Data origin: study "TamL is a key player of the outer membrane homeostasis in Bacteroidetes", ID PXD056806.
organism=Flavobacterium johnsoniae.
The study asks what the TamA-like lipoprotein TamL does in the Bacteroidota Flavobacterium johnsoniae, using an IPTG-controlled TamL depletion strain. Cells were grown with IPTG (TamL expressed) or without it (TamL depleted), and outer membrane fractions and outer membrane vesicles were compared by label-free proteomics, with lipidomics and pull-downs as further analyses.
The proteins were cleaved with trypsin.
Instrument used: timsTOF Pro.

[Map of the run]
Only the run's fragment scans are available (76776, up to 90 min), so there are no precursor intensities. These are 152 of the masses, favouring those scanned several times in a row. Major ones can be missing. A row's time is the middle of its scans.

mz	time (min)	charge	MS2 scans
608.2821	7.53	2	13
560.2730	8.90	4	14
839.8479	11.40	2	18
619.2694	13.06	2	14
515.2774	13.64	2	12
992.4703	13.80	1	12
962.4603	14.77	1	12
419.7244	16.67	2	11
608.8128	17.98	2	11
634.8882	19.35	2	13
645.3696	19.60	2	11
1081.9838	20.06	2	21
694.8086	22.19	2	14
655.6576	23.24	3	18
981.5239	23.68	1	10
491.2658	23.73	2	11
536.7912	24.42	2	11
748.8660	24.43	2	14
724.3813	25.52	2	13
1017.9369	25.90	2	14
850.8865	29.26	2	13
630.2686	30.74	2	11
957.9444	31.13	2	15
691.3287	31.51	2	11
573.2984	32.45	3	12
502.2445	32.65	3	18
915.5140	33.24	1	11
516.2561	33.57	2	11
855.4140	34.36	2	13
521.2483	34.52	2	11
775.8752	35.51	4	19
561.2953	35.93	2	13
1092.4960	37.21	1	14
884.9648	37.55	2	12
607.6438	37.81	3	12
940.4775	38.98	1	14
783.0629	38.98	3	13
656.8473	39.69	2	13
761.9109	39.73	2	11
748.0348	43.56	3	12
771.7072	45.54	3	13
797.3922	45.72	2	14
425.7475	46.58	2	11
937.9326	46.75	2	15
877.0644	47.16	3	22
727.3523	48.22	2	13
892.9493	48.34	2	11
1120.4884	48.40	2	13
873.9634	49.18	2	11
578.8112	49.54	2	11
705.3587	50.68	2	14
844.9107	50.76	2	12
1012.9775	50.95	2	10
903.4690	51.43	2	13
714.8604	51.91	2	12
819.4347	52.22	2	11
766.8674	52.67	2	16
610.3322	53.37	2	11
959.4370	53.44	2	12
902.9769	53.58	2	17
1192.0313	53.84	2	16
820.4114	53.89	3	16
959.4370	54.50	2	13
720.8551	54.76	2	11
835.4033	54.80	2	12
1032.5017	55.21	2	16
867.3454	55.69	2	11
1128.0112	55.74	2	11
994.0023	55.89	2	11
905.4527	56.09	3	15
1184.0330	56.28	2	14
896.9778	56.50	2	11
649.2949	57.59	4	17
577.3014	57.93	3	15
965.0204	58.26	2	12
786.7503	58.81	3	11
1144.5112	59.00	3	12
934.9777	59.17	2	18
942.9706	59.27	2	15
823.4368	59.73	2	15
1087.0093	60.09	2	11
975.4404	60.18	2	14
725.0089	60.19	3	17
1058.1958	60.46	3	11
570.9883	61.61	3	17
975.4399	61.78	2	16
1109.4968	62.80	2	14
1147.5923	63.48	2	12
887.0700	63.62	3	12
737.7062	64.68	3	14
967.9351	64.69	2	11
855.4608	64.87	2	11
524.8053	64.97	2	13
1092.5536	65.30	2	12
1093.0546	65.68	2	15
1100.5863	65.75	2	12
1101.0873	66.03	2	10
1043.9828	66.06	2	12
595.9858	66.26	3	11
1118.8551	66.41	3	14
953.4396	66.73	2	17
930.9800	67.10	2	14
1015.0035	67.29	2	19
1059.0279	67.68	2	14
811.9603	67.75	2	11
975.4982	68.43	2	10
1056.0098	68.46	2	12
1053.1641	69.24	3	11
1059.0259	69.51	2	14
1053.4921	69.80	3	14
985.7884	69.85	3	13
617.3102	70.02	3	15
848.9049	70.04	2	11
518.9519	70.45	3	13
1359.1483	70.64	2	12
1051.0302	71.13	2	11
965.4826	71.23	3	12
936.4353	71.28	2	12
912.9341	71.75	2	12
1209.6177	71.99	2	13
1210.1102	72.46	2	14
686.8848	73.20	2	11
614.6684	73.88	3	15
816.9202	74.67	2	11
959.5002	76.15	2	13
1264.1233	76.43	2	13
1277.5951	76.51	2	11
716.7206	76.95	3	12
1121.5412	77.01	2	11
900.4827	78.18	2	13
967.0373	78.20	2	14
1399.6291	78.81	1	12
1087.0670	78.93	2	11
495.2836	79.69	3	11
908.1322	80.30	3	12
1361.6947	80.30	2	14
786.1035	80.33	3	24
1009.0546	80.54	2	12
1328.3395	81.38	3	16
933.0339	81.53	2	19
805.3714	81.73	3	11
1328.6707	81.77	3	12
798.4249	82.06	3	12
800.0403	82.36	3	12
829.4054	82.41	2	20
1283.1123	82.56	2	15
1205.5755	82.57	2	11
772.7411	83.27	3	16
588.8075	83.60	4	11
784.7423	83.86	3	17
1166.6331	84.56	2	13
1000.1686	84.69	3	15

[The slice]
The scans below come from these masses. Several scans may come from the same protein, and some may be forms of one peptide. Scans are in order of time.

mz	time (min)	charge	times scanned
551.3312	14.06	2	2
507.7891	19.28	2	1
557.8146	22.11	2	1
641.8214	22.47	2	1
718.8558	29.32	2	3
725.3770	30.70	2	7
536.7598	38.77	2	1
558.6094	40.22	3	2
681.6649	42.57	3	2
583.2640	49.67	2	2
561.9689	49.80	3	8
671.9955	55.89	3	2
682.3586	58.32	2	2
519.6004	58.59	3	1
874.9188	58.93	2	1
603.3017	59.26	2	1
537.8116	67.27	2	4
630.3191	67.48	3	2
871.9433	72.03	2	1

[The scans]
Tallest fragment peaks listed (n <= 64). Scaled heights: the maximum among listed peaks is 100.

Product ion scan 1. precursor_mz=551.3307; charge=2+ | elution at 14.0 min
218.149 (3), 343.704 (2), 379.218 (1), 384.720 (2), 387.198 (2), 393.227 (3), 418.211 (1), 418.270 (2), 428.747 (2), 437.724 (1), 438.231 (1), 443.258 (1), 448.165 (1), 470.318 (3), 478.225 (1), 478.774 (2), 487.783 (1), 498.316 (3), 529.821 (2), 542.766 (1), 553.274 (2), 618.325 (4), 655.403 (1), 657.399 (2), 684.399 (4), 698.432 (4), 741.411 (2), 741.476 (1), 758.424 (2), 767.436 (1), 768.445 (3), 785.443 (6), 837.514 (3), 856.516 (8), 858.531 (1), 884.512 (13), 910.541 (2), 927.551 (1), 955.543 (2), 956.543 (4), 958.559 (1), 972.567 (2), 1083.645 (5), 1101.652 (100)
Marked peaks:
y_2 +AK	218.149
y_4 +TV	418.270
b_4	498.316
b_5 +W	684.399
b_6 +T	785.443
b_6^2	393.227
b_7 +V	884.512
b_8 +A	955.543
y_6-NH3^2	343.704
y_8-H2O	927.551
b_6-H2O	767.436
a_4	470.318
a_7	856.516
prec	1101.652
Best hit: RKNVWTVAK
Confidence: 98%

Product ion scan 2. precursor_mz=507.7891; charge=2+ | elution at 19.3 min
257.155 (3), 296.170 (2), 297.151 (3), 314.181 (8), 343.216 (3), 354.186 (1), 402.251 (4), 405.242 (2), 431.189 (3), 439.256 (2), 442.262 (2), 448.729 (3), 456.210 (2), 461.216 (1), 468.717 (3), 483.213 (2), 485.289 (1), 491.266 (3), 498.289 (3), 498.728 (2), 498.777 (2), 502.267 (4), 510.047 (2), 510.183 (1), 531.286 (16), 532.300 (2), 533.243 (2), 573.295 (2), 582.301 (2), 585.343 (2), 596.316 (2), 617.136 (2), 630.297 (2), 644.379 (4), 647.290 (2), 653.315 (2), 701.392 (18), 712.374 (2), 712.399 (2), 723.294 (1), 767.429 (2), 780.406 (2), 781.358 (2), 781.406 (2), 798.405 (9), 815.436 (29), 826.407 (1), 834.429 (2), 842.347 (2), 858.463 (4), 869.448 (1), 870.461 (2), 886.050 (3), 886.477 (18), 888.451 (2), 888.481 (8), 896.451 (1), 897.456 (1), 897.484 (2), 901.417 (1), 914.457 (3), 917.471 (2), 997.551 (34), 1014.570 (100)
Marked peaks:
y_3 +LNR	402.251
y_4 +E	531.286
y_5 +I	644.379
y_6 +G	701.392
y_7 +N	815.436
y_8 +A	886.477
b_3 +KAN	314.181
y_7-NH3	798.405
y_8-NH3	869.448
b_3-H2O	296.170
b_3-NH3	297.151
prec-H2O^2	498.777
prec	1014.570
Best hit: KANGIELNR
Confidence: 99%

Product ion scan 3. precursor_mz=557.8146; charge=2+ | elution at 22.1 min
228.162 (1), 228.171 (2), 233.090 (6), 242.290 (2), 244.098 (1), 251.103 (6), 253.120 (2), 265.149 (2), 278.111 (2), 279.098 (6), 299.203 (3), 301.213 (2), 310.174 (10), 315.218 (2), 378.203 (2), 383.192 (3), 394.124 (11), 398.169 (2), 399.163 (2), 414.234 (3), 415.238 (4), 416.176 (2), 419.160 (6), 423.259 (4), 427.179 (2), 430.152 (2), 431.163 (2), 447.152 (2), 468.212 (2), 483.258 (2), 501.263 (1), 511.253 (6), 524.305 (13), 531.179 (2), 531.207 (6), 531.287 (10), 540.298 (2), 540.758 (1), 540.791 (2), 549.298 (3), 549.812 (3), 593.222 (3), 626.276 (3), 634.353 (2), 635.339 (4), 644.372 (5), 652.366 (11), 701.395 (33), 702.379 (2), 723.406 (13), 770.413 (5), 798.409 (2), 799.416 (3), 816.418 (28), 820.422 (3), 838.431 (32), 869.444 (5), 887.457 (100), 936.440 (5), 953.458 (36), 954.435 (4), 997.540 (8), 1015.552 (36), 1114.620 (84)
Compared with scan 2, this peptide measures about 100.05 Da heavier. Recurring here: that scan's y_4, y_5 and y_6. Moved by the same mass: that scan's b_3 to 414.234 (b_4 here).
Marked peaks:
y_4	531.287
y_5 +I	644.372
y_6 +G	701.395
y_7 +N[+0.9840]	816.418
y_8 +A	887.457
y_9 +K	1015.552
b_2 +VK	228.171
b_4 +AN[+0.9840]	414.234
y_7-H2O	798.409
y_8-H2O	869.444
y_9-H2O	997.540
prec-NH3^2	549.298
prec	1114.620
Best hit: VKAN[+0.9840]GIELNR
Confidence: 99%

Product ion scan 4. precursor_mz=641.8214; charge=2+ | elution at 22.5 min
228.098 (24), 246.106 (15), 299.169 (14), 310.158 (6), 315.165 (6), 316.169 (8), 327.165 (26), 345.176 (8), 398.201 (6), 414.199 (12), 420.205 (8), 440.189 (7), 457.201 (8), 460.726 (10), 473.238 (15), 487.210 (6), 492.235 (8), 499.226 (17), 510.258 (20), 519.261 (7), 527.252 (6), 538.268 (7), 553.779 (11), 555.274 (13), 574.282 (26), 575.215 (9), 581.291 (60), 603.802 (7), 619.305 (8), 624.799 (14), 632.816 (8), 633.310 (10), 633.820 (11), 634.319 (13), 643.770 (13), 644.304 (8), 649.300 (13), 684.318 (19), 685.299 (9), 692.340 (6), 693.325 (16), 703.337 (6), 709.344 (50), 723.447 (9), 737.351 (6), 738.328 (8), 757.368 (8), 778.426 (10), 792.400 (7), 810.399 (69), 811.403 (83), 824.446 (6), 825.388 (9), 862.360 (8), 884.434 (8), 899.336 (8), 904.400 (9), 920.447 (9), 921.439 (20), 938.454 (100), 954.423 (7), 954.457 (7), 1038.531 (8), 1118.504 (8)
Marked peaks:
y_4	510.258
y_5 +A	581.291
y_6 +Q	709.344
y_7 +T	810.399
y_8 +Q	938.454
y_9^2 +V	519.261
b_3 +SAS	246.106
b_4 +V	345.176
b_5 +Q	473.238
b_6 +T	574.282
y_7-H2O	792.400
y_8-H2O	920.447
y_8-NH3	921.439
y_8-H2O^2	460.726
y_10-H2O^2	553.779
b_3-H2O	228.098
b_4-H2O	327.165
b_7-H2O	684.318
b_11-H2O	1118.504
prec-H2O^2	632.816
prec-NH3^2	633.310
int. SVQ	315.165
Best hit: SASVQTQASEFK
Confidence: 99%

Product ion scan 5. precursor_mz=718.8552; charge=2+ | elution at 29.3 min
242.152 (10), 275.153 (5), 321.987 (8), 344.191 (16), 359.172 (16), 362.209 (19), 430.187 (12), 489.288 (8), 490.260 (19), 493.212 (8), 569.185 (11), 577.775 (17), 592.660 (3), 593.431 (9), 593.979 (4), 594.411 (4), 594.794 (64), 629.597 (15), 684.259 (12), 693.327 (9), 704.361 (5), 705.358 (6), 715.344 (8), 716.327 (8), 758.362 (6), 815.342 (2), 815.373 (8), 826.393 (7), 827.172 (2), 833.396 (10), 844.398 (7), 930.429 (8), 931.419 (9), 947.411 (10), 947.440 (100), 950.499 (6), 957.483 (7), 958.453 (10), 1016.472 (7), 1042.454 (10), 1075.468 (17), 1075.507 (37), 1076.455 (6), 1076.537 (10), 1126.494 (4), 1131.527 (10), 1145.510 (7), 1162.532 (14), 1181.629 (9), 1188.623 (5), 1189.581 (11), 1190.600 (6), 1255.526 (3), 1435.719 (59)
Marked peaks:
y_6	704.361
y_7 +E	833.396
y_8 +N	947.440
y_9 +Q	1075.507
y_10^2 +I	594.794
b_3 +FTI	362.209
b_4 +Q	490.260
b_10	1162.532
y_7-H2O	815.373
b_3-H2O	344.191
b_6-H2O	715.344
b_6-NH3	716.327
b_8-H2O	930.429
b_8-NH3	931.419
b_10-NH3	1145.510
Best hit: FTIQNENTDVQK
Confidence: 99%

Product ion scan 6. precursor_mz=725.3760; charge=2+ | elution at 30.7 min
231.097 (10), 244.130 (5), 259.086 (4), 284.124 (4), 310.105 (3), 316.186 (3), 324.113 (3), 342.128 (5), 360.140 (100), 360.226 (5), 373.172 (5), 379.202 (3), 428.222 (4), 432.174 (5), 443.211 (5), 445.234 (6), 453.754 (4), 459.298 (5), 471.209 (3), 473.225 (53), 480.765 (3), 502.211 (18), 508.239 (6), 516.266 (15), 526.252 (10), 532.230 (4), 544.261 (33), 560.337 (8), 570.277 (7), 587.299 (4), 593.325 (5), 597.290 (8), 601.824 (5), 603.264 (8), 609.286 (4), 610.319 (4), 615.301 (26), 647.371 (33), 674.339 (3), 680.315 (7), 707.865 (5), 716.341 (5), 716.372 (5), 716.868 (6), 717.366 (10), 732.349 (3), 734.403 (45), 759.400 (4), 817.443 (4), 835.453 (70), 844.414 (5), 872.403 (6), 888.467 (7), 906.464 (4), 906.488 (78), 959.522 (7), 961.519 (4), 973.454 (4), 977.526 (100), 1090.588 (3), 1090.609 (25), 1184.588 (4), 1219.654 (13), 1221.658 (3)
Marked peaks: no assignments
Best hit: none found
Seems to contain ions of: TQEIAATSSTVNVK (2+, m/z 724.88): y_3 360.226, y_5 560.337, y_6 647.371, y_7 734.403, y_8 835.453, y_9 906.488, y_10 977.526, y_11 1090.609, y_12 1219.654

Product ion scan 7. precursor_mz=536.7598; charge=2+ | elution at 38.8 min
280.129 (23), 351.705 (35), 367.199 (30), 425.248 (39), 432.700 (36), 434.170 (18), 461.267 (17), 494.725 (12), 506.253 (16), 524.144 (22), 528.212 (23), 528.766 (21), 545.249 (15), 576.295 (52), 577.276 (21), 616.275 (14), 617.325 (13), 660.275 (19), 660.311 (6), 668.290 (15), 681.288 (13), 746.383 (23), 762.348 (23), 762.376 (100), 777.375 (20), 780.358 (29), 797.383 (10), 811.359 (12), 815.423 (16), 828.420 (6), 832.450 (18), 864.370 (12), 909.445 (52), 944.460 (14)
Marked peaks:
y_4	461.267
y_5 +D	576.295
y_6 +W	762.376
y_7 +F	909.445
Best hit: YFWDDKAK
Confidence: 99%

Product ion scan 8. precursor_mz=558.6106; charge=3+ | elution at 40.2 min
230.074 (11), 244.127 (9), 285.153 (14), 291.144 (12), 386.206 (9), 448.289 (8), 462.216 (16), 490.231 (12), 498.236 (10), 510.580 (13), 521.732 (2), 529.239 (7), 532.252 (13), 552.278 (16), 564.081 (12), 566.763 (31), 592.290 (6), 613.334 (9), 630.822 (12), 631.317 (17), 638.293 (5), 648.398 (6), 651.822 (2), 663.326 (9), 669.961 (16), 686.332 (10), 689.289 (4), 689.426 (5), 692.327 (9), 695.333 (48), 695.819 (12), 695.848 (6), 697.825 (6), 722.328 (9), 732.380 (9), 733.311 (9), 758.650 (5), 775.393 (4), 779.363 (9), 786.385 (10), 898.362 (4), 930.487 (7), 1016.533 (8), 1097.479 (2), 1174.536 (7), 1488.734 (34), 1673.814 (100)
Marked peaks:
y_9^2	566.763
y_10^2 +K	630.822
y_11^2 +E	695.333
y_12 +V	1488.734
b_3 +NAV	285.153
b_6 +EKA	613.334
y_4-NH3	592.290
y_5-NH3	663.326
y_11-H2O^2	686.332
prec	1673.814
Best hit: NAVEKAMSYAYRDR
Confidence: 90%

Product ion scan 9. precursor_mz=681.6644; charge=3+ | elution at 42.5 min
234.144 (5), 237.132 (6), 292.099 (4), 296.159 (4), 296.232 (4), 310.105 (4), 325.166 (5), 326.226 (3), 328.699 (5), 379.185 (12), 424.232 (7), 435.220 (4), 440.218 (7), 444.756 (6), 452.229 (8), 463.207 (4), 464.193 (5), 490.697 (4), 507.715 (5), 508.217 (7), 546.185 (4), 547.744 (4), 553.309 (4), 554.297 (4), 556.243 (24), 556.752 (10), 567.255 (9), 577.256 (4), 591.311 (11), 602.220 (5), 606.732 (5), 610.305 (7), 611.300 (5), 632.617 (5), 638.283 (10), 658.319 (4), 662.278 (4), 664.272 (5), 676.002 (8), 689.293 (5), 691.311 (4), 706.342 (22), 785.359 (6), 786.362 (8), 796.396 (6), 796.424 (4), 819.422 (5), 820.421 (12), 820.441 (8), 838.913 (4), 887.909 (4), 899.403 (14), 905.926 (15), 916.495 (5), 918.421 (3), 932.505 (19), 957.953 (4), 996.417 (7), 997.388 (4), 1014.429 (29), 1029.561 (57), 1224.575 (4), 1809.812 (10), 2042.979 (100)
Marked peaks:
y_2 +SK	234.144
y_5 +NKD	591.311
y_5^2	296.159
y_6 +D	706.342
y_7 +I	819.422
y_8 +L	932.505
y_9 +P	1029.561
y_14^2	796.396
b_5	452.229
b_6 +D	567.255
b_7 +A	638.283
b_8 +F	785.359
b_9 +N	899.403
b_10 +D	1014.429
b_10^2	507.715
b_11^2 +P	556.243
b_12 +L	1224.575
y_16-NH3^2	905.926
b_10-H2O	996.417
b_10-NH3	997.388
b_16-H2O^2	838.913
a_5	424.232
prec-NH3^3	676.002
prec	2042.979
Best hit: ASGHVDAFNDPLIDNKDSK
Confidence: 99%

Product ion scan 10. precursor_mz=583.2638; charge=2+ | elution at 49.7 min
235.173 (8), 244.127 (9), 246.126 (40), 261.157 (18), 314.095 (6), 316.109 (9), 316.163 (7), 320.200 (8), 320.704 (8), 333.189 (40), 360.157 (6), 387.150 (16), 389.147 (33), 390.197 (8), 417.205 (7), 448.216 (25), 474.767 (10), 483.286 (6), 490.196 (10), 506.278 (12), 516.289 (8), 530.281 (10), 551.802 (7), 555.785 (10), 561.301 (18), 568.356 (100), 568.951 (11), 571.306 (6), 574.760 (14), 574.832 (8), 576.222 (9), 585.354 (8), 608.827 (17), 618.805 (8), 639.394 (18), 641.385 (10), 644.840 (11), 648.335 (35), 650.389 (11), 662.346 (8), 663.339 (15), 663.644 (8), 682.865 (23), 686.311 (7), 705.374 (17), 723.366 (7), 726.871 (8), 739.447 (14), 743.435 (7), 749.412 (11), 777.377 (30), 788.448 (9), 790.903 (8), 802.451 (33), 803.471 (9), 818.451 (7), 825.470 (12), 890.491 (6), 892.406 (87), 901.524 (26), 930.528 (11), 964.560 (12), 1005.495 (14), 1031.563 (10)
Marked peaks:
y_2 +WK	333.189
y_3 +D	448.216
y_4 +I	561.301
y_5 +S	648.335
y_6 +E	777.377
y_7 +D	892.406
y_8 +L	1005.495
b_3 +C[+57.0215]LD	389.147
y_2-NH3	316.163
a_2	246.126
prec-NH3^2	574.760
Best hit: C[+57.0215]LDESIDWK
Confidence: 99%
Further peaks fit a co-eluting peptide: FLAQADAEVYAPAKPR (3+, m/z 582.98): b_2 261.157, y_5 568.356, y_6 639.394, y_7 802.451, y_8 901.524

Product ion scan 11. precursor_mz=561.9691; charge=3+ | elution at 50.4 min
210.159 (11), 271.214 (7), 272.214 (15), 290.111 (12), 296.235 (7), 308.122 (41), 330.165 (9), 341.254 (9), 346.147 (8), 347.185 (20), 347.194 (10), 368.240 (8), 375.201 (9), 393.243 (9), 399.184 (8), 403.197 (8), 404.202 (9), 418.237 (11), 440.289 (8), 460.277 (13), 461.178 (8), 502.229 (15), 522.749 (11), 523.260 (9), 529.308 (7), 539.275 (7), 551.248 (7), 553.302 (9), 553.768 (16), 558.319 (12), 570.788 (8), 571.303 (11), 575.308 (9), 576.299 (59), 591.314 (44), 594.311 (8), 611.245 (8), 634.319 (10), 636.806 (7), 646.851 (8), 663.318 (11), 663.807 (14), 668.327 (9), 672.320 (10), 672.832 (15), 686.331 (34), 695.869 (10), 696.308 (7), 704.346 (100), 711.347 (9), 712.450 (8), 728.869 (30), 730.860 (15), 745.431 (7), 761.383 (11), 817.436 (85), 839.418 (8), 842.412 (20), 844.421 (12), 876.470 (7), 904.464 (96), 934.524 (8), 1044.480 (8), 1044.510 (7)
Marked peaks:
y_5	591.314
y_7 +NH	842.412
y_9 +AM	1044.480
y_9^2	522.749
y_11^2 +DL	636.806
y_12^2 +A	672.320
y_13^2 +L	728.869
b_3 +KVL	341.254
b_13^2	695.869
y_6-NH3	711.347
y_12-H2O^2	663.318
y_12-NH3^2	663.807
b_2-H2O	210.159
Best hit: KVLADLAMNHPEAFK
Confidence: 99%
Further peaks fit a co-eluting peptide: GYSIEDLAEK (2+, m/z 562.78): b_3 308.122, y_3 347.194, y_4 460.277, y_6 704.346, y_8 904.464

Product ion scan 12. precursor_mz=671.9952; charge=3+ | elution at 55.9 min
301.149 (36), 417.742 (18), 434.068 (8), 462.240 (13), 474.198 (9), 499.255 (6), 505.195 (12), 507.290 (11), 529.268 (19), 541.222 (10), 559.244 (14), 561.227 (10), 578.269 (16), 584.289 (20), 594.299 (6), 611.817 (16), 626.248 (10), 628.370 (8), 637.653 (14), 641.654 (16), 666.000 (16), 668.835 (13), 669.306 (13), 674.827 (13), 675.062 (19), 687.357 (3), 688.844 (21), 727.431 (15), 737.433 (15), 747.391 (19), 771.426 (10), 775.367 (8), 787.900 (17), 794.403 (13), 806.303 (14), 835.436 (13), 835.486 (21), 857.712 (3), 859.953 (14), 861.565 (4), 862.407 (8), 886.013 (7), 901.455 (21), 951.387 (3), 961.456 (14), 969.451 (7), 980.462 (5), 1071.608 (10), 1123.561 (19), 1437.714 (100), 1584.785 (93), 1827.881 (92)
Marked peaks:
y_6	737.433
y_7^2 +P	417.742
y_9 +C[+57.0215]E	1123.561
y_10^2 +V	611.817
y_11^2 +N	668.835
y_12 +T	1437.714
y_13 +F	1584.785
y_15 +NE	1827.881
b_3 +SVN	301.149
b_5-H2O	559.244
prec-H2O^3	666.000
Best hit: SVNEFTNVC[+57.0215]EPLKGYTR
Confidence: 99%

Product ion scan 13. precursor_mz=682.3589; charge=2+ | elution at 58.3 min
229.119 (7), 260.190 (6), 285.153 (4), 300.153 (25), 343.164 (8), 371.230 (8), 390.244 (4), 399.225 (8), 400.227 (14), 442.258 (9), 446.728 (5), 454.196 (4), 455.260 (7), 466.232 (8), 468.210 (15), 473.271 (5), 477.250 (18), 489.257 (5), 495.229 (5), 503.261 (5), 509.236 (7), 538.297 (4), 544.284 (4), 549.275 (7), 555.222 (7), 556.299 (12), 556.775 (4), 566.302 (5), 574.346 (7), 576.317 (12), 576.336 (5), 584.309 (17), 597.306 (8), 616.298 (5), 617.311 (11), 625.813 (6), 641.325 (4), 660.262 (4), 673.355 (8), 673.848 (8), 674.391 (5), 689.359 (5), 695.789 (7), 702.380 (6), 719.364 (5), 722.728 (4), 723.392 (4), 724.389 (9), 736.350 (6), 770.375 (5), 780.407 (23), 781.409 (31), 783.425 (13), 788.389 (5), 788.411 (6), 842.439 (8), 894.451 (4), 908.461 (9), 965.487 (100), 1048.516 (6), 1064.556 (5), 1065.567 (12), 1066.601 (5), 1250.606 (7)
Marked peaks:
y_4	477.250
y_5 +V	576.317
y_6 +F	723.392
y_7 +G	780.407
y_8 +Q	908.461
y_9 +G	965.487
y_10 +V	1064.556
y_11^2 +E	597.306
y_12 +G	1250.606
y_12^2	625.813
b_3 +LGE	300.153
b_4 +V	399.225
b_6 +GQ	584.309
b_7 +G	641.325
b_8 +F	788.389
y_12-NH3^2	617.311
b_6-H2O	566.302
b_8-H2O	770.375
a_4	371.230
prec-H2O^2	673.355
prec-NH3^2	673.848
int. EV	229.119
int. GEVG	343.164
Best hit: LGEVGQGFVQAMK
Confidence: 99%

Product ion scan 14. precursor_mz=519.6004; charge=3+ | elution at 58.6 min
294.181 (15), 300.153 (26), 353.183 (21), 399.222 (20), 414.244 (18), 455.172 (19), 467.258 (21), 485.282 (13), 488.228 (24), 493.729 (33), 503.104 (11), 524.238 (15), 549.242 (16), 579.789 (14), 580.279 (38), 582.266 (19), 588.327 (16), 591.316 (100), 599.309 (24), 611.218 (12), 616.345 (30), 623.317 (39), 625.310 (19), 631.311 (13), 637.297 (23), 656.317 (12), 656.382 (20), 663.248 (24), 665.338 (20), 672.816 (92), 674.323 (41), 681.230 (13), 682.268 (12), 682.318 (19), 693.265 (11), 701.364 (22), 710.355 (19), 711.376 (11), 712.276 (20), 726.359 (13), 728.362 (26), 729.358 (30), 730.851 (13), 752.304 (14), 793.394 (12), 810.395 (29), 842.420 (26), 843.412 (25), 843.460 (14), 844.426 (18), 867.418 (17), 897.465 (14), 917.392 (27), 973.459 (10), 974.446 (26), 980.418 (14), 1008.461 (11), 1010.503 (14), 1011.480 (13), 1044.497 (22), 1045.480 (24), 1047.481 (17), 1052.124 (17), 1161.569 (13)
Marked peaks:
y_2 +FK	294.181
y_5 +PEA	591.316
y_6 +H	728.362
y_7 +N[+0.9840]	843.412
y_8 +M	974.446
y_9 +A	1045.480
y_10^2 +L	579.789
y_11^2 +D	637.297
y_12^2 +A	672.816
y_13^2 +L	729.358
b_4	399.222
y_6-H2O	710.355
int. LAD	300.153
int. AMN[+0.9840]H	455.172
Best hit: VLADLAMN[+0.9840]HPEAFK
Confidence: 75%

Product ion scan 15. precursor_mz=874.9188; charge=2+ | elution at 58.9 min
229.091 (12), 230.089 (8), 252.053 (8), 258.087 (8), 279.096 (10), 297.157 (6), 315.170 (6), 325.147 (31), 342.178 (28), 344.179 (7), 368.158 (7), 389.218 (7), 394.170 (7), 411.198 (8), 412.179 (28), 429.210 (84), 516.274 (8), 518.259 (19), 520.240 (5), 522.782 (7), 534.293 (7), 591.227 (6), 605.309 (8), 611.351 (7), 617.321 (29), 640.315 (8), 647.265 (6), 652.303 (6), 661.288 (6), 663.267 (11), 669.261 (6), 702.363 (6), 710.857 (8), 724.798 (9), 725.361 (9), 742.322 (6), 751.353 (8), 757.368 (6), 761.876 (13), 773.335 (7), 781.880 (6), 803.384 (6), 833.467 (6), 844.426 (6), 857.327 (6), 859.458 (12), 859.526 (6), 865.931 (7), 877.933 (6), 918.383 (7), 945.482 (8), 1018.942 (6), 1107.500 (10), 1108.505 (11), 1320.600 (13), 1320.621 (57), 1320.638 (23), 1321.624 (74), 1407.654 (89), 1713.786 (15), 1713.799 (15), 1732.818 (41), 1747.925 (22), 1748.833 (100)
Marked peaks:
y_3 +NQK	389.218
y_4 +E	518.259
y_5 +V	617.321
y_7 +EI	859.458
y_11	1320.621
y_12 +S	1407.654
b_2 +NN	229.091
b_3 +L	342.178
b_4 +S	429.210
y_11-NH3^2	652.303
b_3-NH3	325.147
b_4-H2O	411.198
b_4-NH3	412.179
b_6-NH3	669.261
prec	1748.833
int. PC[+57.0215]GFE	591.227
y_11 isotope	1321.624
Best hit: NNLSPC[+57.0215]GFEIVENQK
Confidence: 99%

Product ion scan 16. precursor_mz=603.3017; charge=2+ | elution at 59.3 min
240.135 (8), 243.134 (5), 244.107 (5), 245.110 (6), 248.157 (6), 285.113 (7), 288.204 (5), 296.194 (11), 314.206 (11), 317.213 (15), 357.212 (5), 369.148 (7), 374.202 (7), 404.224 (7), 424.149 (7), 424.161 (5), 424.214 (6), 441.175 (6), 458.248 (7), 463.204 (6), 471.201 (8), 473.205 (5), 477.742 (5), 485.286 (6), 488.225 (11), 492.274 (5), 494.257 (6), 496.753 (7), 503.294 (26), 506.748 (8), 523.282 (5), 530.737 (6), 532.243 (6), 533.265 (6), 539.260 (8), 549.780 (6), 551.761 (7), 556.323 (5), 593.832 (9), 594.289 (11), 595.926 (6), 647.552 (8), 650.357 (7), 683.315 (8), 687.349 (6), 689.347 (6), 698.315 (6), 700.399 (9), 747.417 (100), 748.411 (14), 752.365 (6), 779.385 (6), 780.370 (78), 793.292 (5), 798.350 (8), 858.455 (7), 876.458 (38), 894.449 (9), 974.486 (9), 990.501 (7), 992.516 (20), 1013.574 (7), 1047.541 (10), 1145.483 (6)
Marked peaks:
y_3 +GIK	317.213
y_4 +W	503.294
y_5 +F	650.357
y_6 +P	747.417
y_7 +E	876.458
y_8 +N	990.501
y_4-H2O	485.286
y_7-H2O	858.455
b_5-H2O	441.175
prec-H2O^2	594.289
int. PFWG	488.225
Best hit: GTGNEPFWGIK
Confidence: 99%

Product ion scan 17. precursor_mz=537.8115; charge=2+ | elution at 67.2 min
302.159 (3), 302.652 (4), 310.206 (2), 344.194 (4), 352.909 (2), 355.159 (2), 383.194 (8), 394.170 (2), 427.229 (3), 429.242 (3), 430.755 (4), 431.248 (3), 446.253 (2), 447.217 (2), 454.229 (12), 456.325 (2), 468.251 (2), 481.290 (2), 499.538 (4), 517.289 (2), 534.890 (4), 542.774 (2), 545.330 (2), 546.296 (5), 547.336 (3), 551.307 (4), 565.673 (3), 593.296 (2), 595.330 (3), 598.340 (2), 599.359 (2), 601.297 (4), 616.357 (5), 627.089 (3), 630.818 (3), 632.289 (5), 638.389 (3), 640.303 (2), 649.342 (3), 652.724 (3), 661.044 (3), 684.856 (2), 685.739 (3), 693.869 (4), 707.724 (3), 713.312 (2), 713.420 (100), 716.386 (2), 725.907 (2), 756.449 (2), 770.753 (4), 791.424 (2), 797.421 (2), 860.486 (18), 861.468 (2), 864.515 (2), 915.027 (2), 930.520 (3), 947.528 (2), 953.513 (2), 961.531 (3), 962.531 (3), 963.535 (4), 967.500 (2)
Marked peaks:
y_4	446.253
y_5 +V	545.330
y_6 +A	616.357
y_7 +P	713.420
y_8 +F	860.486
y_8^2	430.755
y_9 +T	961.531
y_4-NH3	429.242
b_3-H2O	344.194
b_8-H2O	797.421
int. PAVD	383.194
int. PAVDA	454.229
y_9 isotope	962.531
y_9 2nd isotope	963.535
Best hit: ITFPAVDAIK
Confidence: 99%

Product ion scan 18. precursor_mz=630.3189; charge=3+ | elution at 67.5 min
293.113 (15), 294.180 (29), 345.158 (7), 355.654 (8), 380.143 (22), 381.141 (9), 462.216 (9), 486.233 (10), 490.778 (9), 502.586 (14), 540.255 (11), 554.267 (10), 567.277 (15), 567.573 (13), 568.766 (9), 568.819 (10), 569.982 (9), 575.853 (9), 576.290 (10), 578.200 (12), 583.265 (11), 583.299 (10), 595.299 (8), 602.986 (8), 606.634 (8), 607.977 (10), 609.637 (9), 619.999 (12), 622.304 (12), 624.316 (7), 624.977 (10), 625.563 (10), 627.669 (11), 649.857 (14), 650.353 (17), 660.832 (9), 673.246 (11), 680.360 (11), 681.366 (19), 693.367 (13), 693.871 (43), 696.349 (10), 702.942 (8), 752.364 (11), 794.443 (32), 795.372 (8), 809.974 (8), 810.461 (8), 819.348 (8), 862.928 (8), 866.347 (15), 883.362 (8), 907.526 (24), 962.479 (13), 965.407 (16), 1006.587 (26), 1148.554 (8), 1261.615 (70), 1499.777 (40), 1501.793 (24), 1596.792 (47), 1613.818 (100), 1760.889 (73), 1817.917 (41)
Marked peaks:
y_6	794.443
y_7 +L	907.526
y_8 +V	1006.587
y_10^2 +YE	649.857
y_11^2 +S	693.367
y_12 +N	1499.777
y_13 +N	1613.818
y_14 +F	1760.889
y_15 +G	1817.917
b_8	883.362
y_13-NH3	1596.792
b_9-NH3	965.407
b_15-H2O^2	862.928
prec-H2O^3	624.316
int. YE	293.113
int. SYE	380.143
y_10^2 isotope	650.353
Best hit: AGFNNSYEVLNELYKK
Confidence: 99%

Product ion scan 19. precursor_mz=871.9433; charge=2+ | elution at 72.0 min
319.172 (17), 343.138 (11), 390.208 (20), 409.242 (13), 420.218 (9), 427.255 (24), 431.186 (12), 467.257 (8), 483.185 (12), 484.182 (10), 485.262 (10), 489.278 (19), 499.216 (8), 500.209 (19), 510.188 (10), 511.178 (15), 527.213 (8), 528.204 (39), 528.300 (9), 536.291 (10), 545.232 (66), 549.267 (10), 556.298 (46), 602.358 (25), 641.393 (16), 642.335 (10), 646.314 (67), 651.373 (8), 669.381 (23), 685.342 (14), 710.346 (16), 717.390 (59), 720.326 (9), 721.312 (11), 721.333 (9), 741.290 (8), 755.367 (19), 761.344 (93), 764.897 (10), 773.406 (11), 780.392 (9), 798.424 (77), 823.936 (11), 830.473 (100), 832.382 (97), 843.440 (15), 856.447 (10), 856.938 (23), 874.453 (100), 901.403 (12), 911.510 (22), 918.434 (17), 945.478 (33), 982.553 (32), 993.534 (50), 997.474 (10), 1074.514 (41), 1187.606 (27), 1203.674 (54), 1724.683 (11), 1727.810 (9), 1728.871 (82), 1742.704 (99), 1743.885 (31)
Marked peaks:
y_3 +GSR	319.172
y_4 +T	420.218
y_5 +E	549.267
y_6 +P	646.314
y_7 +D	761.344
y_8 +A	832.382
y_9 +I	945.478
y_10 +E	1074.514
y_11 +L	1187.606
b_4	427.255
b_5 +E	556.298
b_6 +L	669.381
b_7 +E	798.424
b_8 +I	911.510
b_9 +A	982.553
b_4-H2O	409.242
b_6-H2O	651.373
a_5	528.300
int. LIEE	485.262
Best hit: ALIEELEIADPETGSR
Confidence: 99%

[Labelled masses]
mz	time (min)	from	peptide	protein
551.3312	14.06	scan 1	RKNVWTVAK	rplT
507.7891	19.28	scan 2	KANGIELNR	rplT
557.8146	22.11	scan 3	VKAN[+0.9840]GIELNR	rplT
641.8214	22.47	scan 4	SASVQTQASEFK	Methylmalonyl-CoA mutase-like protein (A5FP20)
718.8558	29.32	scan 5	FTIQNENTDVQK	Methylmalonyl-CoA mutase-like protein (A5FP20)
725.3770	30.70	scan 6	unassigned	-
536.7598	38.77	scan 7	YFWDDKAK	chitinase (A5FAK7)
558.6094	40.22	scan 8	NAVEKAMSYAYRDR	rplT
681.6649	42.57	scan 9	ASGHVDAFNDPLIDNKDSK	glyQS
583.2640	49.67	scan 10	C[+57.0215]LDESIDWK	chitinase (A5FAK7)
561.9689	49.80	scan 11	KVLADLAMNHPEAFK	rplT
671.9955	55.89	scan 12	SVNEFTNVC[+57.0215]EPLKGYTR	Beta-N-acetylglucosaminidase-like protein Glycoside hydrolase family 20 (A5FB64)
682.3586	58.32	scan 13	LGEVGQGFVQAMK	Cyclohex-1-ene-1-carbonyl-CoA dehydrogenase (A0A1M5U932)
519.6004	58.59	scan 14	VLADLAMN[+0.9840]HPEAFK (uncertain)	rplT, if the peptide is right
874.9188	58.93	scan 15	NNLSPC[+57.0215]GFEIVENQK	Transcriptional regulator, AraC family (A5FHH7)
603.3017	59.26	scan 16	GTGNEPFWGIK	DUF306 domain-containing protein (A5FB06)
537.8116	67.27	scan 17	ITFPAVDAIK	DUF306 domain-containing protein (A5FB06)
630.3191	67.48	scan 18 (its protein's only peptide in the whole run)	AGFNNSYEVLNELYKK	Uncharacterized protein (A0A1M5L0B6) (rests on one peptide)
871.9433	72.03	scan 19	ALIEELEIADPETGSR	glyQS

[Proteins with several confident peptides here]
- Scans 1, 2, 3, 8 and 11: 5 peptides of Large ribosomal subunit protein bL20 (rplT, A5FP04). These scans cover residues 28-50 and 83-107 of its 114 residues. Scan 14 may belong here too.
- Scans 4 and 5: 2 peptides of Methylmalonyl-CoA mutase-like protein (Fjoh_0013, A5FP20). These scans cover residues 56-67 and 97-108 of its 453 residues.
- Scans 7 and 10: 2 peptides of chitinase (Fjoh_4757, A5FAK7). These scans cover residues 183-191 and 296-303 of its 364 residues.
- Scans 9 and 19: 2 peptides of Glycine--tRNA ligase (glyQS, A0A1M5RV21). These scans cover residues 79-97 and 172-187 of its 513 residues.
- Scans 16 and 17: 2 peptides of DUF306 domain-containing protein (Fjoh_4623, A5FB06). These scans cover residues 44-54 and 72-81 of its 257 residues.